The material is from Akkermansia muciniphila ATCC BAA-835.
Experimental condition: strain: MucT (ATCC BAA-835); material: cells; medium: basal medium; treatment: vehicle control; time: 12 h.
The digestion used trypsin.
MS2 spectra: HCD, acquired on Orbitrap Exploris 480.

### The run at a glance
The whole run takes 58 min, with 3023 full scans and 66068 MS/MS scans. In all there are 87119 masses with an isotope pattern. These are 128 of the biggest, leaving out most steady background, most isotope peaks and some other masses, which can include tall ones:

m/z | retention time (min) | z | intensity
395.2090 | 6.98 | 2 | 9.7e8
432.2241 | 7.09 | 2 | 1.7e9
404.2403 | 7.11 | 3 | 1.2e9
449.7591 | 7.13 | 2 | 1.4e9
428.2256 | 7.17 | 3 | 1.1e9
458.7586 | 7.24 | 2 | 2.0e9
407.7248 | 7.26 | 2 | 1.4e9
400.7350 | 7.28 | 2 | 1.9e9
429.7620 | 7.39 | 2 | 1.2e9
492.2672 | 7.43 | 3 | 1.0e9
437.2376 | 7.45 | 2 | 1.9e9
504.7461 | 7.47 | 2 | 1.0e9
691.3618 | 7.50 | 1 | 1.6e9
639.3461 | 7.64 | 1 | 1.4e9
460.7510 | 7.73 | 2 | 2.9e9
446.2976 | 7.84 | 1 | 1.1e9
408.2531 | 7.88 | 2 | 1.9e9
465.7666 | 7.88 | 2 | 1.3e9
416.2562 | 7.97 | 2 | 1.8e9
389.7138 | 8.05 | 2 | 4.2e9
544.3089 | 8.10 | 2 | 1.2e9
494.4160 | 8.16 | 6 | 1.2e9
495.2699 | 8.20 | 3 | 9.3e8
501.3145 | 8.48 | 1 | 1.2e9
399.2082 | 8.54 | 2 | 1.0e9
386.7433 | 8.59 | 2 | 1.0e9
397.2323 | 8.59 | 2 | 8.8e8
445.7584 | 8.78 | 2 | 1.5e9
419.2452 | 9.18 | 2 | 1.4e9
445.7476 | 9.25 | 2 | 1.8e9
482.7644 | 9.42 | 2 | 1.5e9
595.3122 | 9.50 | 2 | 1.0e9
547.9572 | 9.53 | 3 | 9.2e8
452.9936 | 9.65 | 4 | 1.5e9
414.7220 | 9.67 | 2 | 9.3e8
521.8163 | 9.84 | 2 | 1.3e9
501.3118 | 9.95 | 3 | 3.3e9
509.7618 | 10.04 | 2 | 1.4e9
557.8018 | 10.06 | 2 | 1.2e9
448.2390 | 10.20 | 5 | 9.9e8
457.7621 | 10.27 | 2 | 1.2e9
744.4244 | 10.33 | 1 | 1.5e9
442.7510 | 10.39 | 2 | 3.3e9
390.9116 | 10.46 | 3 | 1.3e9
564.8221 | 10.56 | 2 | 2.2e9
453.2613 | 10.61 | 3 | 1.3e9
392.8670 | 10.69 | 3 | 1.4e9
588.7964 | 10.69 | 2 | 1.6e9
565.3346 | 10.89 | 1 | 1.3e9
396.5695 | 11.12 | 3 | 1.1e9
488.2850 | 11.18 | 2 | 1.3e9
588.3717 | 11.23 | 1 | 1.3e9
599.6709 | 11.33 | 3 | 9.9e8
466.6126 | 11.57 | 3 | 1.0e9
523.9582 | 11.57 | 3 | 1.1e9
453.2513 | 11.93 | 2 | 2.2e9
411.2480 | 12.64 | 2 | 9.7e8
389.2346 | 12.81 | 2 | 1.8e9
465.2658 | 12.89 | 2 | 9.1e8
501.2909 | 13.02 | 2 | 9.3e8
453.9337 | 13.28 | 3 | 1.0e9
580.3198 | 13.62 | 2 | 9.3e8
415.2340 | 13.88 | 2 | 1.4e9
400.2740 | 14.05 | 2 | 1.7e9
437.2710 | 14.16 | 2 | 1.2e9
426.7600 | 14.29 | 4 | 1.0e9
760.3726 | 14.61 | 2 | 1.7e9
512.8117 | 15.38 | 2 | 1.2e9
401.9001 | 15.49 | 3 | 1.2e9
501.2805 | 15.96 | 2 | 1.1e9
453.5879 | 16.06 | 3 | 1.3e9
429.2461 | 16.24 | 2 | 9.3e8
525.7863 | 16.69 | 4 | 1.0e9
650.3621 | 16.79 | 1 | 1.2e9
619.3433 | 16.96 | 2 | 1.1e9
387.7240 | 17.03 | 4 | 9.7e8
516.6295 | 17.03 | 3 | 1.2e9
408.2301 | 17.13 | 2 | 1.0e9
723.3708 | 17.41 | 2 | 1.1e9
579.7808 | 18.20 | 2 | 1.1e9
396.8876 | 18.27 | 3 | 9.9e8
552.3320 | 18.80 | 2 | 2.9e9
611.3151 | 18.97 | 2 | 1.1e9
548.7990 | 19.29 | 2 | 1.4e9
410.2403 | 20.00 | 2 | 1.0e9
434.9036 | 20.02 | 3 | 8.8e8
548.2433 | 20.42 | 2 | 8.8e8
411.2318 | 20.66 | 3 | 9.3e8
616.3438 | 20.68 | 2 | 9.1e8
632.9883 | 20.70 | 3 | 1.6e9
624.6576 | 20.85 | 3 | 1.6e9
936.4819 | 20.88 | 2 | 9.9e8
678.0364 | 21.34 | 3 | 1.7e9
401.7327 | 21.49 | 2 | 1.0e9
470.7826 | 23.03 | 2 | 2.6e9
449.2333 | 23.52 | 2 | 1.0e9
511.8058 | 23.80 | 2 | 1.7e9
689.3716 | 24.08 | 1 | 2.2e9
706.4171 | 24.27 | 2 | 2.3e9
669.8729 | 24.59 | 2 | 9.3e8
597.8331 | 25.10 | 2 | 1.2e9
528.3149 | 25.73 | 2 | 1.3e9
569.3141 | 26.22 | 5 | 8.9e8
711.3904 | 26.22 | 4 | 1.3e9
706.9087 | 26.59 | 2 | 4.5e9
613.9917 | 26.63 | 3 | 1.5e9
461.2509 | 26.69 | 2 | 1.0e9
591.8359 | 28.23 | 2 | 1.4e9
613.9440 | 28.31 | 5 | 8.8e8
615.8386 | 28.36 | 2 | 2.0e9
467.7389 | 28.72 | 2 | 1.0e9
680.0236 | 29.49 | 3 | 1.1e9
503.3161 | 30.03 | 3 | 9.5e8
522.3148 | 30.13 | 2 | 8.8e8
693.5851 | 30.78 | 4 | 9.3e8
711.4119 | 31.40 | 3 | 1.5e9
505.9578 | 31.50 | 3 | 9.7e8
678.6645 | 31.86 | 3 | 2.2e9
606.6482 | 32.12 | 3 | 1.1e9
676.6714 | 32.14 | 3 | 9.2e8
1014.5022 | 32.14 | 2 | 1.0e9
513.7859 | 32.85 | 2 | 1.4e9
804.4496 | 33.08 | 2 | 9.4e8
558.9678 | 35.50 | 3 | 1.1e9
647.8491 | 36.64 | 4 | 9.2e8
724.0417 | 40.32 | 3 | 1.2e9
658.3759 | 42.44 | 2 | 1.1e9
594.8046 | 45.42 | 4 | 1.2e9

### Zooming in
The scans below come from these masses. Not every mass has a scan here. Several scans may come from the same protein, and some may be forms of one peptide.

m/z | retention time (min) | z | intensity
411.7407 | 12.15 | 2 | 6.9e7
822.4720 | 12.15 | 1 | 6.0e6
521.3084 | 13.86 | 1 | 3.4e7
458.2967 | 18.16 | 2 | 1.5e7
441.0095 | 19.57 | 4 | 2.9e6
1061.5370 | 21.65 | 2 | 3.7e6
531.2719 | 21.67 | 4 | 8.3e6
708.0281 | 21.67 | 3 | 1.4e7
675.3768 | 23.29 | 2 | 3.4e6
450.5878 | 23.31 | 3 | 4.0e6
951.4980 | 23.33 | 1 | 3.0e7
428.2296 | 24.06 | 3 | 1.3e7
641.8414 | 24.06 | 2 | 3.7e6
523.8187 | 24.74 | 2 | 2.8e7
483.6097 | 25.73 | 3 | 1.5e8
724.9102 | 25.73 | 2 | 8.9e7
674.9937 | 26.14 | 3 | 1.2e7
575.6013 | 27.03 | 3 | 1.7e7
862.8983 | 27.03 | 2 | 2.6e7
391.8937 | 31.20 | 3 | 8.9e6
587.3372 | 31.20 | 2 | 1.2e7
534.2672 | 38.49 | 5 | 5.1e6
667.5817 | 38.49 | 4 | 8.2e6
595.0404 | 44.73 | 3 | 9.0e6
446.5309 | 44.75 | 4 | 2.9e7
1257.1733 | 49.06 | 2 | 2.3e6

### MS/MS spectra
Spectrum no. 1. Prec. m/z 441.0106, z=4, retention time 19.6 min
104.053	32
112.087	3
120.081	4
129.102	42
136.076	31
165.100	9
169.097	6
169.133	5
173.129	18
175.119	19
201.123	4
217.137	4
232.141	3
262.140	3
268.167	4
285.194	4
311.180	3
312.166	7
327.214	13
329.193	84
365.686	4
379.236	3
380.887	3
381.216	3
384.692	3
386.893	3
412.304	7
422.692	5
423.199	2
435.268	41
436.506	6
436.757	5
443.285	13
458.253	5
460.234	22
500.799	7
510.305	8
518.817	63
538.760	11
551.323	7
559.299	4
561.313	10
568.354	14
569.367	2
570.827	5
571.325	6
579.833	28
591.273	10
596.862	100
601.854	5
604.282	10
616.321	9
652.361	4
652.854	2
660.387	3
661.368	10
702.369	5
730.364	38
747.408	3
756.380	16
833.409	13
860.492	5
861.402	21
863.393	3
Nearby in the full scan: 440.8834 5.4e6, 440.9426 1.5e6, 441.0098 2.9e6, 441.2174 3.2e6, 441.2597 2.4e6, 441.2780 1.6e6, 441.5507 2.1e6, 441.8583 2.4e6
Peptide candidates: {"RVALYGTDKLIAERR": "almost certain, 99%"}
Peak annotations: [(112.087, "Imm-R-NH3"), (120.081, "b2-NH3++"), (136.076, "Imm-Y"), (175.119, "y1"), (327.214, "b3"), (379.236, "y6++"), (381.216, "b7++"), (386.893, "y10+++"), (436.506, "parent-H2O++++"), (436.757, "parent-NH3++++"), (443.285, "y7++"), (500.799, "y8++"), (551.323, "y9++"), (570.827, "y10-H2O++"), (571.325, "y10-NH3++"), (579.833, "y10++"), (652.361, "y11-H2O++"), (652.854, "y11-NH3++"), (660.387, "b6"), (661.368, "y11++")]
Looks chimeric with: RPGFTGNMMPGR, charge 3, m/z 440.88; its peaks: y2 232.141, b3 311.180, y3 329.193, b4 458.253, y4 460.234, b5 559.299, y5 591.273, b6 616.321, b7 730.364, b8 861.402

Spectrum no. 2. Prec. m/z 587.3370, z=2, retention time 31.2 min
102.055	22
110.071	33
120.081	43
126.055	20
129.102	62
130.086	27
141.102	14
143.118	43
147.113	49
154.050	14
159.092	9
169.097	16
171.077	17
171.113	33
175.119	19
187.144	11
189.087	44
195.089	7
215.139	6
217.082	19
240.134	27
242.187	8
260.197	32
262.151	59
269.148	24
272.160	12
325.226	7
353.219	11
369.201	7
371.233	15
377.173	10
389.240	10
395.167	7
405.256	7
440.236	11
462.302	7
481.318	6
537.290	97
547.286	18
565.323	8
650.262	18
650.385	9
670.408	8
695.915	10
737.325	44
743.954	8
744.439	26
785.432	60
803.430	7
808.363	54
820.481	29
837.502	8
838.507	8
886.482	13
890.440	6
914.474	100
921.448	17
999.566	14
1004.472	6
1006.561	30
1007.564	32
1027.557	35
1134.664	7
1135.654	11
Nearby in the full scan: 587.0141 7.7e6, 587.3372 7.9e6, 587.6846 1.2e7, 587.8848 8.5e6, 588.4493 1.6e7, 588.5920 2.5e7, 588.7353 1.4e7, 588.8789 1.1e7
Peptide candidates: {"TLRLWDELK": "almost certain, 99%"}
Peak annotations: [(102.055, "Imm-E"), (129.102, "y1-H2O"), (130.086, "y1-NH3"), (147.113, "y1"), (159.092, "Imm-W"), (187.144, "a2"), (215.139, "b2"), (242.187, "y2-H2O"), (260.197, "y2"), (389.240, "y3"), (670.408, "b5"), (785.432, "b6"), (803.430, "y6"), (886.482, "a7"), (914.474, "b7"), (999.566, "a8"), (1027.557, "b8")]
Looks chimeric with: GLTPAALKWGILPAGHR, charge 3, m/z 586.68; its peaks: b2 171.113, y1 175.119, b3 272.160, y3 369.201, y4 440.236, y5 537.290, y8 820.481, y9 1006.561

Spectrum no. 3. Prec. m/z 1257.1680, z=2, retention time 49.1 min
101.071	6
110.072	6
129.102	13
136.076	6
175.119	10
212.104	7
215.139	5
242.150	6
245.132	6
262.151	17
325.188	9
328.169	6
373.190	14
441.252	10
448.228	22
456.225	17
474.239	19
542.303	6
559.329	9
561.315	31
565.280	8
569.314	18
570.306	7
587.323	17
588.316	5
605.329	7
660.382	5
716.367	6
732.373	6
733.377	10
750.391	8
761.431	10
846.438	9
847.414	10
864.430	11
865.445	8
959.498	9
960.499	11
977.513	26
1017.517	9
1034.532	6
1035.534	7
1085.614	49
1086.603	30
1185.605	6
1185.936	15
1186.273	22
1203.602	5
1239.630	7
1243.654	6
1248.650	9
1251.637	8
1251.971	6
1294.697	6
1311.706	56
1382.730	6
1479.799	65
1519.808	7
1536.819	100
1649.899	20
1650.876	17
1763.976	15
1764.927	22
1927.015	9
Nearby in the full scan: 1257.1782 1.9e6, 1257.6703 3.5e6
Peptide candidates: {"MLQTLYNLGPAPEPNLTVLWSR": "almost certain, 99%"}
Peak annotations: [(101.071, "Imm-Q"), (136.076, "Imm-Y"), (175.119, "y1"), (212.104, "internal PN"), (215.139, "internal TL"), (242.150, "internal LQ"), (245.132, "b2"), (262.151, "y2"), (325.188, "internal PNL"), (373.190, "b3"), (448.228, "y3"), (456.225, "b4-H2O"), (474.239, "b4"), (559.329, "a5"), (561.315, "y4"), (569.314, "b5-H2O"), (587.323, "b5"), (660.382, "y5"), (732.373, "b6-H2O"), (750.391, "b6"), (761.431, "y6"), (864.430, "b7"), (959.498, "b8-H2O"), (977.513, "b8"), (1017.517, "b9-NH3"), (1034.532, "b9"), (1035.534, "b9 isotope"), (1085.614, "y9"), (1185.605, "b11-NH3"), (1248.650, "parent-NH3++"), (1311.706, "y11"), (1479.799, "y13"), (1536.819, "y14"), (1649.899, "y15"), (1927.015, "y17")]

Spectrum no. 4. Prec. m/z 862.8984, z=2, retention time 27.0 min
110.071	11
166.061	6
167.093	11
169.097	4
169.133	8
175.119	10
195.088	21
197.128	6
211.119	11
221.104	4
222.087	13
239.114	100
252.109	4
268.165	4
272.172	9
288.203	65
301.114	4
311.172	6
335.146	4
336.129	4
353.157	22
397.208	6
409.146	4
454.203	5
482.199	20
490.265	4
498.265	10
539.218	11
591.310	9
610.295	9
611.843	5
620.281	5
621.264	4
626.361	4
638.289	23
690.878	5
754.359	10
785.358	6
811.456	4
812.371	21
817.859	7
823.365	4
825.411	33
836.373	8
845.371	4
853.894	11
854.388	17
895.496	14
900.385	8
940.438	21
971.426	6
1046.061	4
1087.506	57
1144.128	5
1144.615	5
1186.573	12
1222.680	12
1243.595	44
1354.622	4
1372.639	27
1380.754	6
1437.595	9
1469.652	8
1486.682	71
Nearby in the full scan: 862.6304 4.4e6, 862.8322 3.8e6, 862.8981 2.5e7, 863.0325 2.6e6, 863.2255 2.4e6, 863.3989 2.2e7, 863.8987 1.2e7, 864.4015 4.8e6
Peptide candidates: {"THNEGVFDAYTSDIR": "almost certain, 99%"}
Peak annotations: [(110.071, "Imm-H"), (175.119, "y1"), (211.119, "a2"), (221.104, "b2-H2O"), (239.114, "b2"), (252.109, "internal HN"), (288.203, "y2"), (301.114, "internal NEG"), (335.146, "b3-H2O"), (336.129, "b3-NH3"), (353.157, "b3"), (454.203, "a4"), (482.199, "b4"), (490.265, "y4"), (539.218, "b5"), (591.310, "y5"), (610.295, "a6"), (620.281, "b6-H2O"), (621.264, "b6-NH3"), (638.289, "b6"), (785.358, "b7"), (812.371, "y14++"), (825.411, "y7"), (853.894, "parent-H2O++"), (854.388, "parent-NH3++"), (900.385, "b8"), (940.438, "y8"), (971.426, "b9"), (1087.506, "y9"), (1186.573, "y10"), (1243.595, "y11"), (1354.622, "y12-H2O"), (1372.639, "y12"), (1437.595, "b13"), (1469.652, "y13-NH3"), (1486.682, "y13")]

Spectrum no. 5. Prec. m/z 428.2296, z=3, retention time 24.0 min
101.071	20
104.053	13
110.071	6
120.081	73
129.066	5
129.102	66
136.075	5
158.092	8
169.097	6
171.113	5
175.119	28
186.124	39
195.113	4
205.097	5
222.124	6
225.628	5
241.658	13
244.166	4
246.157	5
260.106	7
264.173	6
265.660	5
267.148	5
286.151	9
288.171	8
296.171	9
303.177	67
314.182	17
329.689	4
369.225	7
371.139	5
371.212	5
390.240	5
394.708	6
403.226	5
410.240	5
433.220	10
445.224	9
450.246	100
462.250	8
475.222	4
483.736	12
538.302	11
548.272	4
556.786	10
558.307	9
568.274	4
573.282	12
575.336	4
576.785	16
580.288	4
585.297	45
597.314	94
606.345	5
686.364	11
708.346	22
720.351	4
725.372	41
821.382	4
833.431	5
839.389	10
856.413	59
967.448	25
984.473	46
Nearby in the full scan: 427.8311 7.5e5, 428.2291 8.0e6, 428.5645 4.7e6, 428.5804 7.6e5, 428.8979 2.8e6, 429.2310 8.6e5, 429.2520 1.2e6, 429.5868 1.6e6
Peptide candidates: {"IGKQMQFFGAR": "almost certain, 99%"}
Peak annotations: [(101.071, "Imm-Q"), (104.053, "Imm-M"), (120.081, "Imm-F"), (129.066, "internal GA"), (158.092, "y1-NH3"), (171.113, "b2"), (175.119, "y1"), (186.124, "internal GK"), (205.097, "internal FG"), (225.628, "y4++"), (246.157, "y2"), (260.106, "internal QM"), (286.151, "y3-NH3"), (303.177, "y3"), (314.182, "internal GKQ"), (410.240, "b4-NH3"), (433.220, "y4-NH3"), (445.224, "internal GKQM"), (450.246, "y4"), (548.272, "y9-NH3++"), (556.786, "y9++"), (558.307, "b5"), (576.785, "y10-NH3++"), (580.288, "y5-NH3"), (585.297, "y10++"), (597.314, "y5"), (686.364, "b6"), (708.346, "y6-NH3"), (725.372, "y6"), (833.431, "b7"), (839.389, "y7-NH3"), (856.413, "y7"), (967.448, "y8-NH3"), (984.473, "y8")]

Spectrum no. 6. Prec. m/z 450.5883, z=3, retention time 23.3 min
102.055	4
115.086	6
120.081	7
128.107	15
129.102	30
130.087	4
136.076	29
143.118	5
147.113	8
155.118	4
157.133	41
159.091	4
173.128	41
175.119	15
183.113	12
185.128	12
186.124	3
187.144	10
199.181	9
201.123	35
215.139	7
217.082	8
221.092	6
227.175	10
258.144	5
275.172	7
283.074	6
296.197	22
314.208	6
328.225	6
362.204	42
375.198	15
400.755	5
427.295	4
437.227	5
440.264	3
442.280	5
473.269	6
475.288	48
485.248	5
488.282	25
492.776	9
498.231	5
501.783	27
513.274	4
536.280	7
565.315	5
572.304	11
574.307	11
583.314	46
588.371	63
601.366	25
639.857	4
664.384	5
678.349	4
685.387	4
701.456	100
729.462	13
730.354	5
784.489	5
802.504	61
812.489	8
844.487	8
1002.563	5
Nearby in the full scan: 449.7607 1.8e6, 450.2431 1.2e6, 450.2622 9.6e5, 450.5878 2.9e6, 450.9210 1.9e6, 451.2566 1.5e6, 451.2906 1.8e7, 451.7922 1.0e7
Peptide candidates: {"ALYGTDKLIAER": "almost certain, 99%"}
Peak annotations: [(102.055, "Imm-E"), (136.076, "Imm-Y"), (157.133, "a2"), (175.119, "y1"), (185.128, "b2"), (375.198, "y3"), (473.269, "y8++"), (488.282, "y4"), (492.776, "y9-H2O++"), (501.783, "y9++"), (574.307, "y10-H2O++"), (583.314, "y10++"), (601.366, "y5"), (639.857, "y11++"), (729.462, "y6"), (844.487, "y7"), (1002.563, "y9")]

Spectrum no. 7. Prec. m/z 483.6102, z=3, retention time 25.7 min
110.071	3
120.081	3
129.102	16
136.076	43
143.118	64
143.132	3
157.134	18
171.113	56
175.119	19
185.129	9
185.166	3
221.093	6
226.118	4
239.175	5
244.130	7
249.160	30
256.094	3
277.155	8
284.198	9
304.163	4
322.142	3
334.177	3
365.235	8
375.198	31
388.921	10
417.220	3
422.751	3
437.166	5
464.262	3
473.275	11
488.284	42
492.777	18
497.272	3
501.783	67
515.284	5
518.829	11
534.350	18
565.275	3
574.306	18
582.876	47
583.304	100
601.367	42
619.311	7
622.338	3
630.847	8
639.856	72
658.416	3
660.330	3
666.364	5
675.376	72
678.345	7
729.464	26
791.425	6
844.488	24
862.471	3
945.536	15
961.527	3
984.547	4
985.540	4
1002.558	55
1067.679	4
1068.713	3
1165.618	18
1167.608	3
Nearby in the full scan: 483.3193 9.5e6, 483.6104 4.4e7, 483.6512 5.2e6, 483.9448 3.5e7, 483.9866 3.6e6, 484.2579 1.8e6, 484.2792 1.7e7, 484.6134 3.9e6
Compared with scan 6, the neutral mass is about 99.07 Da heavier. The peaks in common include scan 6's y4, y5, y6, y7, y8++, y9, y9++ and y11++. Shifted by that mass: scan 6's b2 to 284.198 (b3 here).
Peptide candidates: {"VALYGTDKLIAER": "almost certain, 99%"}
Peak annotations: [(136.076, "Imm-Y"), (143.118, "a2"), (157.134, "internal AL-CO"), (171.113, "b2"), (175.119, "y1"), (185.129, "internal AL"), (221.093, "internal YG"), (244.130, "internal DK"), (249.160, "internal LY-CO"), (277.155, "internal LY"), (284.198, "b3"), (304.163, "y2"), (322.142, "internal YGT"), (334.177, "internal LYG"), (365.235, "y6++"), (375.198, "y3"), (422.751, "y7++"), (437.166, "internal YGTD"), (464.262, "y8-H2O++"), (473.275, "y8++"), (488.284, "y4"), (492.777, "y9-H2O++"), (501.783, "y9++"), (574.306, "y10-H2O++"), (601.367, "y5"), (630.847, "y11-H2O++"), (639.856, "y11++"), (666.364, "y12-H2O++"), (675.376, "y12++"), (729.464, "y6"), (844.488, "y7"), (945.536, "y8"), (961.527, "b9"), (984.547, "y9-H2O"), (985.540, "y9-NH3"), (1002.558, "y9"), (1165.618, "y10")]

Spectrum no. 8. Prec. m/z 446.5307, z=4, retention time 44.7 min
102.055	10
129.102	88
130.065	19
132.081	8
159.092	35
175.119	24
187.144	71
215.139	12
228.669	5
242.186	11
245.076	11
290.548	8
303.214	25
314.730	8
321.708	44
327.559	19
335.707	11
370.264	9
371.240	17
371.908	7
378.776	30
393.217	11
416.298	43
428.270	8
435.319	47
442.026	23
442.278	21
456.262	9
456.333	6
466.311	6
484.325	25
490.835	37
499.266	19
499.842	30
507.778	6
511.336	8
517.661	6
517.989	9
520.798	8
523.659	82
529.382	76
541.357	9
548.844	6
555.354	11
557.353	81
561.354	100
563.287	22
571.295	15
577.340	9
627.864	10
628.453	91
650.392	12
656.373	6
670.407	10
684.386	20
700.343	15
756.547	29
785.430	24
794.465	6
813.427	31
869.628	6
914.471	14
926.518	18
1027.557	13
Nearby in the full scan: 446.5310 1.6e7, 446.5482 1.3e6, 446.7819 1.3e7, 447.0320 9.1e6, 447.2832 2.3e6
Against scan 2, the neutral mass is about 609.43 Da heavier. The peaks in common include scan 2's b2, b5, b6, b7 and b8. Moved by the same mass: scan 2's y1 to 756.547 (y6 here), y2 to 869.628 (y7 here).
Peptide candidates: {"TLRLWDELKVLLKR": "almost certain, 99%"}
Peak annotations: [(102.055, "Imm-E"), (159.092, "Imm-W"), (175.119, "y1"), (187.144, "a2"), (215.139, "b2"), (242.186, "internal LK"), (245.076, "internal DE"), (290.548, "y7+++"), (303.214, "y2"), (314.730, "y5++"), (335.707, "b5++"), (370.264, "y6-NH3++"), (371.240, "b3"), (371.908, "y9+++"), (378.776, "y6++"), (393.217, "b6++"), (416.298, "y3"), (435.319, "y7++"), (442.026, "parent-H2O++++"), (442.278, "parent-NH3++++"), (456.333, "a4"), (466.311, "b4-H2O"), (484.325, "b4"), (490.835, "y8-H2O++"), (499.842, "y8++"), (523.659, "y12+++"), (529.382, "y4"), (548.844, "y9-NH3++"), (557.353, "y9++"), (561.354, "y13+++"), (571.295, "internal RLWD"), (627.864, "b10++"), (628.453, "y5"), (650.392, "y10++"), (670.407, "b5"), (756.547, "y6"), (785.430, "b6"), (869.628, "y7"), (914.471, "b7"), (1027.557, "b8")]

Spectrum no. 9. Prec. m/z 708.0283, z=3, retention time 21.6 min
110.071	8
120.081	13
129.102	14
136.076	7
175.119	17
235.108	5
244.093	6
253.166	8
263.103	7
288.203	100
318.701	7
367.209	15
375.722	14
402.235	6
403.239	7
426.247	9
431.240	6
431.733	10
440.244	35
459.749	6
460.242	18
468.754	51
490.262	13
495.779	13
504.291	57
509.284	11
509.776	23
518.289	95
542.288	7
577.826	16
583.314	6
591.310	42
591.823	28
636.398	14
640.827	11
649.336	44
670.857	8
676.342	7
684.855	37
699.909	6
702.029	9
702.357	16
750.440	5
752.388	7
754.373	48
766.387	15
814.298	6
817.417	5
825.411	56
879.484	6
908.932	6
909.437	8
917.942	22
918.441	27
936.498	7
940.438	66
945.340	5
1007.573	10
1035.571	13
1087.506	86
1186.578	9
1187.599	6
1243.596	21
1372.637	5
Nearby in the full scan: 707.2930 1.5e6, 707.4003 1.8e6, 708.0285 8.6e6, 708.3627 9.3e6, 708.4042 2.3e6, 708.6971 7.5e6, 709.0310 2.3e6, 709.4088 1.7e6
Relative to scan 4, this peptide measures about 397.28 Da heavier. Shared peaks include scan 4's y4, y5, y7, y8, y9, y10, y11 and y12. Shifted by that mass: that scan's b2 to 636.398 (b5 here), b3 to 750.440 (b6 here), b4 to 879.484 (b7 here), b5 to 936.498 (b8 here), b6 to 1035.571 (b9 here).
Peptide candidates: {"IRKTHNEGVFDAYTSDIR": "almost certain, 99%"}
Peak annotations: [(110.071, "Imm-H"), (120.081, "Imm-F"), (136.076, "Imm-Y"), (175.119, "y1"), (235.108, "internal AY"), (244.093, "internal NE"), (253.166, "b2-NH3"), (263.103, "internal FD"), (288.203, "y2"), (318.701, "b5++"), (367.209, "b6-NH3++"), (375.722, "b6++"), (431.240, "b7-H2O++"), (431.733, "b7-NH3++"), (440.244, "b7++"), (459.749, "b8-H2O++"), (460.242, "b8-NH3++"), (468.754, "b8++"), (490.262, "y4"), (509.284, "b9-H2O++"), (509.776, "b9-NH3++"), (518.289, "b9++"), (583.314, "b10-NH3++"), (591.310, "y5"), (591.823, "b10++"), (636.398, "b5"), (640.827, "b11-NH3++"), (649.336, "b11++"), (676.342, "b12-NH3++"), (684.855, "b12++"), (702.029, "parent-H2O+++"), (702.357, "parent-NH3+++"), (750.440, "b6"), (754.373, "y6"), (766.387, "b13++"), (825.411, "y7"), (879.484, "b7"), (908.932, "b16-H2O++"), (909.437, "b16-H2O++ isotope"), (917.942, "b16++"), (918.441, "y16-NH3++"), (936.498, "b8"), (940.438, "y8"), (1007.573, "a9"), (1035.571, "b9"), (1087.506, "y9"), (1186.578, "y10"), (1243.596, "y11"), (1372.637, "y12")]

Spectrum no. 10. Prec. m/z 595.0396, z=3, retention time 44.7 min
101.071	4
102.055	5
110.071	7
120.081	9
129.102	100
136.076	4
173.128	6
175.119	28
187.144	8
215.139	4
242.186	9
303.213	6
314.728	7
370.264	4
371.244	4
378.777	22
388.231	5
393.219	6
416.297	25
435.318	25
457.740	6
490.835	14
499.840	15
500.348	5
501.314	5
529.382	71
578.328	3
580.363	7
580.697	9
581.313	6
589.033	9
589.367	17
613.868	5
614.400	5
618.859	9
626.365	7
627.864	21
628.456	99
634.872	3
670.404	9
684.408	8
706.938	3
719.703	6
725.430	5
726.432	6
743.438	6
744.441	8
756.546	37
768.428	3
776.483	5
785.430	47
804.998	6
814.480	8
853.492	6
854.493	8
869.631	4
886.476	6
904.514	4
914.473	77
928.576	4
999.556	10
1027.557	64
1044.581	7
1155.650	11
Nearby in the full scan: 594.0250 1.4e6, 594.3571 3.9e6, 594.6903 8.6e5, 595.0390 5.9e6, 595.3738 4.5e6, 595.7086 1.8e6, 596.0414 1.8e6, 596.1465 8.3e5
The same neutral mass as scan 8, at another charge and at about the same time. The peaks in common include scan 8's y4, y5, y5++, y6, y6++, y7, y7++ and y8++.
Peptide candidates: {"TLRLWDELKVLLKR": "almost certain, 99%"}
Peak annotations: [(102.055, "Imm-E"), (175.119, "y1"), (187.144, "a2"), (215.139, "b2"), (242.186, "internal LK"), (303.213, "y2"), (314.728, "y5++"), (370.264, "y6-NH3++"), (371.244, "b3"), (378.777, "y6++"), (393.219, "b6++"), (416.297, "y3"), (435.318, "y7++"), (457.740, "b7++"), (490.835, "y8-H2O++"), (499.840, "y8++"), (529.382, "y4"), (578.328, "b9++"), (589.033, "parent-H2O+++"), (589.367, "parent-NH3+++"), (618.859, "b10-H2O++"), (627.864, "b10++"), (628.456, "y5"), (670.404, "b5"), (684.408, "b11++"), (706.938, "y11++"), (756.546, "y6"), (785.430, "b6"), (804.998, "b13++"), (869.631, "y7"), (886.476, "a7"), (914.473, "b7"), (999.556, "a8"), (1027.557, "b8"), (1155.650, "b9")]
Looks chimeric with: KGAALNAVQIAELLVNR, charge 3, m/z 594.02; its peaks: y3 388.231, y4 501.314, y5 614.400, b7 626.365, b8 725.430, y6 743.438, y7 814.480, b9 853.492

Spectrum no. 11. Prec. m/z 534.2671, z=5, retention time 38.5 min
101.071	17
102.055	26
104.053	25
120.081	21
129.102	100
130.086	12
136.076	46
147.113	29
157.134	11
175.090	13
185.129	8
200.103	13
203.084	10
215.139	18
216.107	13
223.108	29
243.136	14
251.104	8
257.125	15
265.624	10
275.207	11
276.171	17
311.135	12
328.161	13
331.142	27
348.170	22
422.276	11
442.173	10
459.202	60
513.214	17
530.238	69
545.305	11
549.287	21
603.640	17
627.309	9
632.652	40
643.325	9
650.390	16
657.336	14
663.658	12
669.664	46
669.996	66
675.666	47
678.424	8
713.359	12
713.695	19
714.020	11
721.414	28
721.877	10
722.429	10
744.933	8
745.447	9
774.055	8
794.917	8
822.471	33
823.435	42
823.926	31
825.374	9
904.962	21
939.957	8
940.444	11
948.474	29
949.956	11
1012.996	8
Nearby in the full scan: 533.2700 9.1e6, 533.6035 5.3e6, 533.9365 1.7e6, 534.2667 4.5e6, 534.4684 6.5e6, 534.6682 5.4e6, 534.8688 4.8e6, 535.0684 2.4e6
Peptide candidates: {"MAQQALESYGFKMCEKTADIFKK": "almost certain, 99%"}
Peak annotations: [(101.071, "Imm-Q"), (102.055, "Imm-E"), (104.053, "Imm-M"), (120.081, "Imm-F"), (129.102, "y1-H2O"), (130.086, "y1-NH3"), (136.076, "Imm-Y"), (147.113, "y1"), (157.134, "internal AL-CO"), (175.090, "a2"), (185.129, "internal AL"), (200.103, "internal AQ"), (203.084, "b2"), (215.139, "internal LE-CO"), (223.108, "internal SY-CO"), (243.136, "internal LE"), (251.104, "internal SY"), (257.125, "internal QQ"), (275.207, "y2"), (276.171, "internal FK"), (328.161, "internal AQQ"), (331.142, "b3"), (422.276, "y3"), (442.173, "b4-NH3"), (459.202, "b4"), (513.214, "b5-NH3"), (530.238, "b5"), (549.287, "y14+++"), (603.640, "y15+++"), (632.652, "y16+++"), (643.325, "b6"), (650.390, "y5"), (657.336, "y11++"), (675.666, "y17+++"), (713.359, "y18+++"), (713.695, "y18+++ isotope"), (721.414, "y6"), (794.917, "y13++"), (822.471, "y7"), (823.435, "y14++"), (904.962, "y15++"), (939.957, "y16-NH3++"), (948.474, "y16++"), (1012.996, "y17++")]

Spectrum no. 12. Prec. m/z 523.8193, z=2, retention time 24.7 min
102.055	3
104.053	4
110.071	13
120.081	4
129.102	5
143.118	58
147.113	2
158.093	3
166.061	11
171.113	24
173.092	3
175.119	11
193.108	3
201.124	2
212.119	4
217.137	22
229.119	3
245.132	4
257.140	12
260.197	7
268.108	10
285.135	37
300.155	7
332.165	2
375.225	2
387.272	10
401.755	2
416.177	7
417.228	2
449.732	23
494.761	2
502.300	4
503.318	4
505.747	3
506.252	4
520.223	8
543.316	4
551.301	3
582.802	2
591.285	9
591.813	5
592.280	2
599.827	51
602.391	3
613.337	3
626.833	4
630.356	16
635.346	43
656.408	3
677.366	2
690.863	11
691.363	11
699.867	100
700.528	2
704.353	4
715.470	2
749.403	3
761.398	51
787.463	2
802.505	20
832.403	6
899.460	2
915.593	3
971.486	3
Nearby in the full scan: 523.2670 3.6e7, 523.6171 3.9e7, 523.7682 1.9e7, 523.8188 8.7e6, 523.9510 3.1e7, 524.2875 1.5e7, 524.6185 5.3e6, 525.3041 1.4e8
Peptide candidates: {"MISIVKDLK": "highly likely, 90%"}
Peak annotations: [(104.053, "Imm-M"), (129.102, "y1-H2O"), (147.113, "y1"), (217.137, "a2"), (245.132, "b2"), (260.197, "y2"), (332.165, "b3"), (375.225, "y3"), (401.755, "y7++"), (503.318, "y4"), (602.391, "y5"), (715.470, "y6"), (802.505, "y7"), (915.593, "y8")]
Looks chimeric with: FHMQDVLR, charge 2, m/z 523.27; its peaks: y1 175.119, b2 285.135, y3 387.272, b3 416.177, y4 502.300, y5 630.356, y6 761.398

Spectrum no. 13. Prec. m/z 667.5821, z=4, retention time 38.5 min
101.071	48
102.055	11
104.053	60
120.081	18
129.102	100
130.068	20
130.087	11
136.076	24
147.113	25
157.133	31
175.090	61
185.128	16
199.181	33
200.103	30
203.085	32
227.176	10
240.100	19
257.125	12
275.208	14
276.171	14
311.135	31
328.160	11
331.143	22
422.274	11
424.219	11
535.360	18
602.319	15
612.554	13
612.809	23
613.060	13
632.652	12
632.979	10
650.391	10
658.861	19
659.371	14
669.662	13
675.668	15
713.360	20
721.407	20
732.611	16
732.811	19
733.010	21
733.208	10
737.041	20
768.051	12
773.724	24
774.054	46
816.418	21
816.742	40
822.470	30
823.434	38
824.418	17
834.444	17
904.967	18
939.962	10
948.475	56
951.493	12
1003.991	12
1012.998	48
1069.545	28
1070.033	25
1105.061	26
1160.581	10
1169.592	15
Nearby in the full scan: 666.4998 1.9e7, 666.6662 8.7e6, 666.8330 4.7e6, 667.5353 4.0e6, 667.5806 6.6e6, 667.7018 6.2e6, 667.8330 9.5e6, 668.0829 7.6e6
The same neutral mass as scan 11, in a different charge state and at about the same time. The peaks in common include that scan's y7, y14++, y15++, y16++, y16+++, y17++, y17+++ and y18+++.
Peptide candidates: {"MAQQALESYGFKMCEKTADIFKK": "almost certain, 99%"}
Peak annotations: [(101.071, "Imm-Q"), (102.055, "Imm-E"), (104.053, "Imm-M"), (120.081, "Imm-F"), (129.102, "y1-H2O"), (130.087, "y1-NH3"), (136.076, "Imm-Y"), (147.113, "y1"), (157.133, "internal AL-CO"), (175.090, "a2"), (185.128, "internal AL"), (200.103, "internal AQ"), (203.085, "b2"), (257.125, "internal QQ"), (275.208, "y2"), (276.171, "internal FK"), (328.160, "internal AQQ"), (331.143, "b3"), (422.274, "y3"), (535.360, "y4"), (632.652, "y16+++"), (650.391, "y5"), (675.668, "y17+++"), (713.360, "y18+++"), (737.041, "y19+++"), (822.470, "y7"), (823.434, "y14++"), (904.967, "y15++"), (939.962, "y16-NH3++"), (948.475, "y16++"), (1003.991, "y17-H2O++"), (1012.998, "y17++"), (1069.545, "y18++"), (1105.061, "y19++"), (1160.581, "y20-NH3++")]

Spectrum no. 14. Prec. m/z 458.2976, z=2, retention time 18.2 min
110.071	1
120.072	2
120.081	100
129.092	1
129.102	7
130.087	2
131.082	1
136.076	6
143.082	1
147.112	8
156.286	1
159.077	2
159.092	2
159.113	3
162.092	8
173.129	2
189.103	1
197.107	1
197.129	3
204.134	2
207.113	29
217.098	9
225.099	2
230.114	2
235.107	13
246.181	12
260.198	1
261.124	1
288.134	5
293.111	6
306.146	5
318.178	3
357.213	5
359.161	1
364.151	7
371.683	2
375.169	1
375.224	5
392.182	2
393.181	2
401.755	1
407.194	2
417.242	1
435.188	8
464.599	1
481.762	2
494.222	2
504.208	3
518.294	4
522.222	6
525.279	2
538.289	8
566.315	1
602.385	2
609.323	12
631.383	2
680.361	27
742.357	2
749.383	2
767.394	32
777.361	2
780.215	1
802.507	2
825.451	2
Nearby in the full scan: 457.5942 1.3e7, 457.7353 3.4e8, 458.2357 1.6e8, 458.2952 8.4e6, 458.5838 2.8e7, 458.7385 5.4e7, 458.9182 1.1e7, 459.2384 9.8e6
Compared with scan 12, the neutral mass is about 131.04 Da lighter. Recurring here: scan 12's y1, y2, y3, y5, y7 and y7++.
Peptide candidates: {"ISIVKDLK": "highly likely, 90%"}
Peak annotations: [(129.102, "y1-H2O"), (130.087, "y1-NH3"), (147.112, "y1"), (173.129, "a2"), (260.198, "y2"), (357.213, "y3-H2O"), (375.224, "y3"), (401.755, "y7++"), (602.385, "y5"), (802.507, "y7")]
Looks chimeric with: FSAAYEVK, charge 2, m/z 457.74; its peaks: b2 235.107, y2 246.181, b3 306.146, y4 538.289, y5 609.323, y6 680.361, y7 767.394

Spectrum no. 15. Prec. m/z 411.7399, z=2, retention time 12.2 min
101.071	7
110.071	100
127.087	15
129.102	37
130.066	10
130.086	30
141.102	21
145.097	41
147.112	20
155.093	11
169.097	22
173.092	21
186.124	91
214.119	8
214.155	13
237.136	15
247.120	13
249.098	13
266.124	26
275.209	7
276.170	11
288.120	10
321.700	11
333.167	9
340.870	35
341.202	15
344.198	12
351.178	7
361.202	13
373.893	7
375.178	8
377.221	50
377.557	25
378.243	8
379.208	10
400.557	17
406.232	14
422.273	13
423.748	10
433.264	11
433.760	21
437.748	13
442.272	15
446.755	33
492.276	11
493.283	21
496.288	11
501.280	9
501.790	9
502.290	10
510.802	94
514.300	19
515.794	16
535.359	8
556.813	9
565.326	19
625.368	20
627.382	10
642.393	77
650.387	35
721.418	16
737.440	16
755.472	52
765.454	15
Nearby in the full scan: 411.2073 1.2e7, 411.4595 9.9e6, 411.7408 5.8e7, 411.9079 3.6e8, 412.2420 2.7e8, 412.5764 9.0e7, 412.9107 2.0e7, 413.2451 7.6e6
Against scan 11, the neutral mass is about 1844.83 Da lighter. Recurring here: scan 11's y1, y2, y3, y5 and y6.
Peptide candidates: {"TADIFKK": "highly likely, 90%"}
Peak annotations: [(129.102, "y1-H2O"), (130.086, "y1-NH3"), (145.097, "a2"), (147.112, "y1"), (173.092, "b2"), (275.209, "y2"), (288.120, "b3"), (422.273, "y3"), (535.359, "y4"), (650.387, "y5"), (721.418, "y6")]

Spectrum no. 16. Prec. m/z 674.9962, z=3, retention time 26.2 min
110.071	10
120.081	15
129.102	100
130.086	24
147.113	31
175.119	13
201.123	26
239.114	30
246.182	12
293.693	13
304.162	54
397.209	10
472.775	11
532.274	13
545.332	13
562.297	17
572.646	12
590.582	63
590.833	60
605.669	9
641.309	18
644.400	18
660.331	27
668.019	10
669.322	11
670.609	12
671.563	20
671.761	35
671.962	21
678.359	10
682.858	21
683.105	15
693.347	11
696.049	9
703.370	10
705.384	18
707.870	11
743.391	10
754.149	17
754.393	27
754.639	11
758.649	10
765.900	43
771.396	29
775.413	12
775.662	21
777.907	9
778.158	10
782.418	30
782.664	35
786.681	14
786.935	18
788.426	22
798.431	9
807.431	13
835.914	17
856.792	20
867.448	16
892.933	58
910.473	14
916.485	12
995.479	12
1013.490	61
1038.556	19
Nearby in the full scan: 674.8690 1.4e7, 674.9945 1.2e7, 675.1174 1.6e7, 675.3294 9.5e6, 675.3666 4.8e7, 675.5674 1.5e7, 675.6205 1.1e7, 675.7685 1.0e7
Peptide candidates: {"THNEGVFDAYTSDIRAAR": "highly likely, 90%"}
Peak annotations: [(110.071, "Imm-H"), (120.081, "Imm-F"), (175.119, "y1"), (239.114, "b2"), (293.693, "y5++"), (562.297, "y10++"), (641.309, "y17+++"), (669.322, "parent-NH3+++"), (693.347, "y12++"), (771.396, "y14++"), (835.914, "y15++"), (892.933, "y16++")]

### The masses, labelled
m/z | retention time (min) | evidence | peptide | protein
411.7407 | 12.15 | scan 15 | TADIFKK | Formate acetyltransferase (B2ULH7)
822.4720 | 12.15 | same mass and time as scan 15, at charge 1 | TADIFKK | Formate acetyltransferase (B2ULH7)
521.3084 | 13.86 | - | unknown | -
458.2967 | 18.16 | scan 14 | ISIVKDLK | Formate acetyltransferase (B2ULH7)
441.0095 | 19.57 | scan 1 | RVALYGTDKLIAERR | Formate acetyltransferase (B2ULH7)
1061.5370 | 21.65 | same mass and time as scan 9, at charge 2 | IRKTHNEGVFDAYTSDIR | Formate acetyltransferase (B2ULH7)
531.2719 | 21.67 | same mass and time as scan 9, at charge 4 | IRKTHNEGVFDAYTSDIR | Formate acetyltransferase (B2ULH7)
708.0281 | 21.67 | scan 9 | IRKTHNEGVFDAYTSDIR | Formate acetyltransferase (B2ULH7)
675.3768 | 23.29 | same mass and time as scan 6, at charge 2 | ALYGTDKLIAER | Formate acetyltransferase (B2ULH7)
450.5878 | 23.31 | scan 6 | ALYGTDKLIAER | Formate acetyltransferase (B2ULH7)
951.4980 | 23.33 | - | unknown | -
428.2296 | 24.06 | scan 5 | IGKQMQFFGAR | Formate acetyltransferase (B2ULH7)
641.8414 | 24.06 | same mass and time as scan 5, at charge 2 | IGKQMQFFGAR | Formate acetyltransferase (B2ULH7)
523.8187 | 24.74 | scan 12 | MISIVKDLK | Formate acetyltransferase (B2ULH7)
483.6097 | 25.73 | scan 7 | VALYGTDKLIAER | Formate acetyltransferase (B2ULH7)
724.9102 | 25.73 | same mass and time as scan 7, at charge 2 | VALYGTDKLIAER | Formate acetyltransferase (B2ULH7)
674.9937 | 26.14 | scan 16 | THNEGVFDAYTSDIRAAR | Formate acetyltransferase (B2ULH7)
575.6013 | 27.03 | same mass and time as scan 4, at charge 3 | THNEGVFDAYTSDIR | Formate acetyltransferase (B2ULH7)
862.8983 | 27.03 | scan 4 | THNEGVFDAYTSDIR | Formate acetyltransferase (B2ULH7)
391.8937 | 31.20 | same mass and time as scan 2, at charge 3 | TLRLWDELK | Formate acetyltransferase (B2ULH7)
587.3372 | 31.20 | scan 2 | TLRLWDELK | Formate acetyltransferase (B2ULH7)
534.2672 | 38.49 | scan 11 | MAQQALESYGFKMCEKTADIFKK | Formate acetyltransferase (B2ULH7)
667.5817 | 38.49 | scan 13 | MAQQALESYGFKMCEKTADIFKK | Formate acetyltransferase (B2ULH7)
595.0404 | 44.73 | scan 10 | TLRLWDELKVLLKR | Formate acetyltransferase (B2ULH7)
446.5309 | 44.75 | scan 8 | TLRLWDELKVLLKR | Formate acetyltransferase (B2ULH7)
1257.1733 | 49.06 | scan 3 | MLQTLYNLGPAPEPNLTVLWSR | Formate acetyltransferase (B2ULH7)

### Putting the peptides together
- Scans 1, 2, 3, 4, 5, 6, 7, 8, 9, 10, 11, 12, 13, 14, 15 and 16: 14 peptides of Formate acetyltransferase (Amuc_1543, B2ULH7). These scans cover residues 1-9, 57-70, 124-167, 190-204, 359-380 and 427-437 of its 755 residues.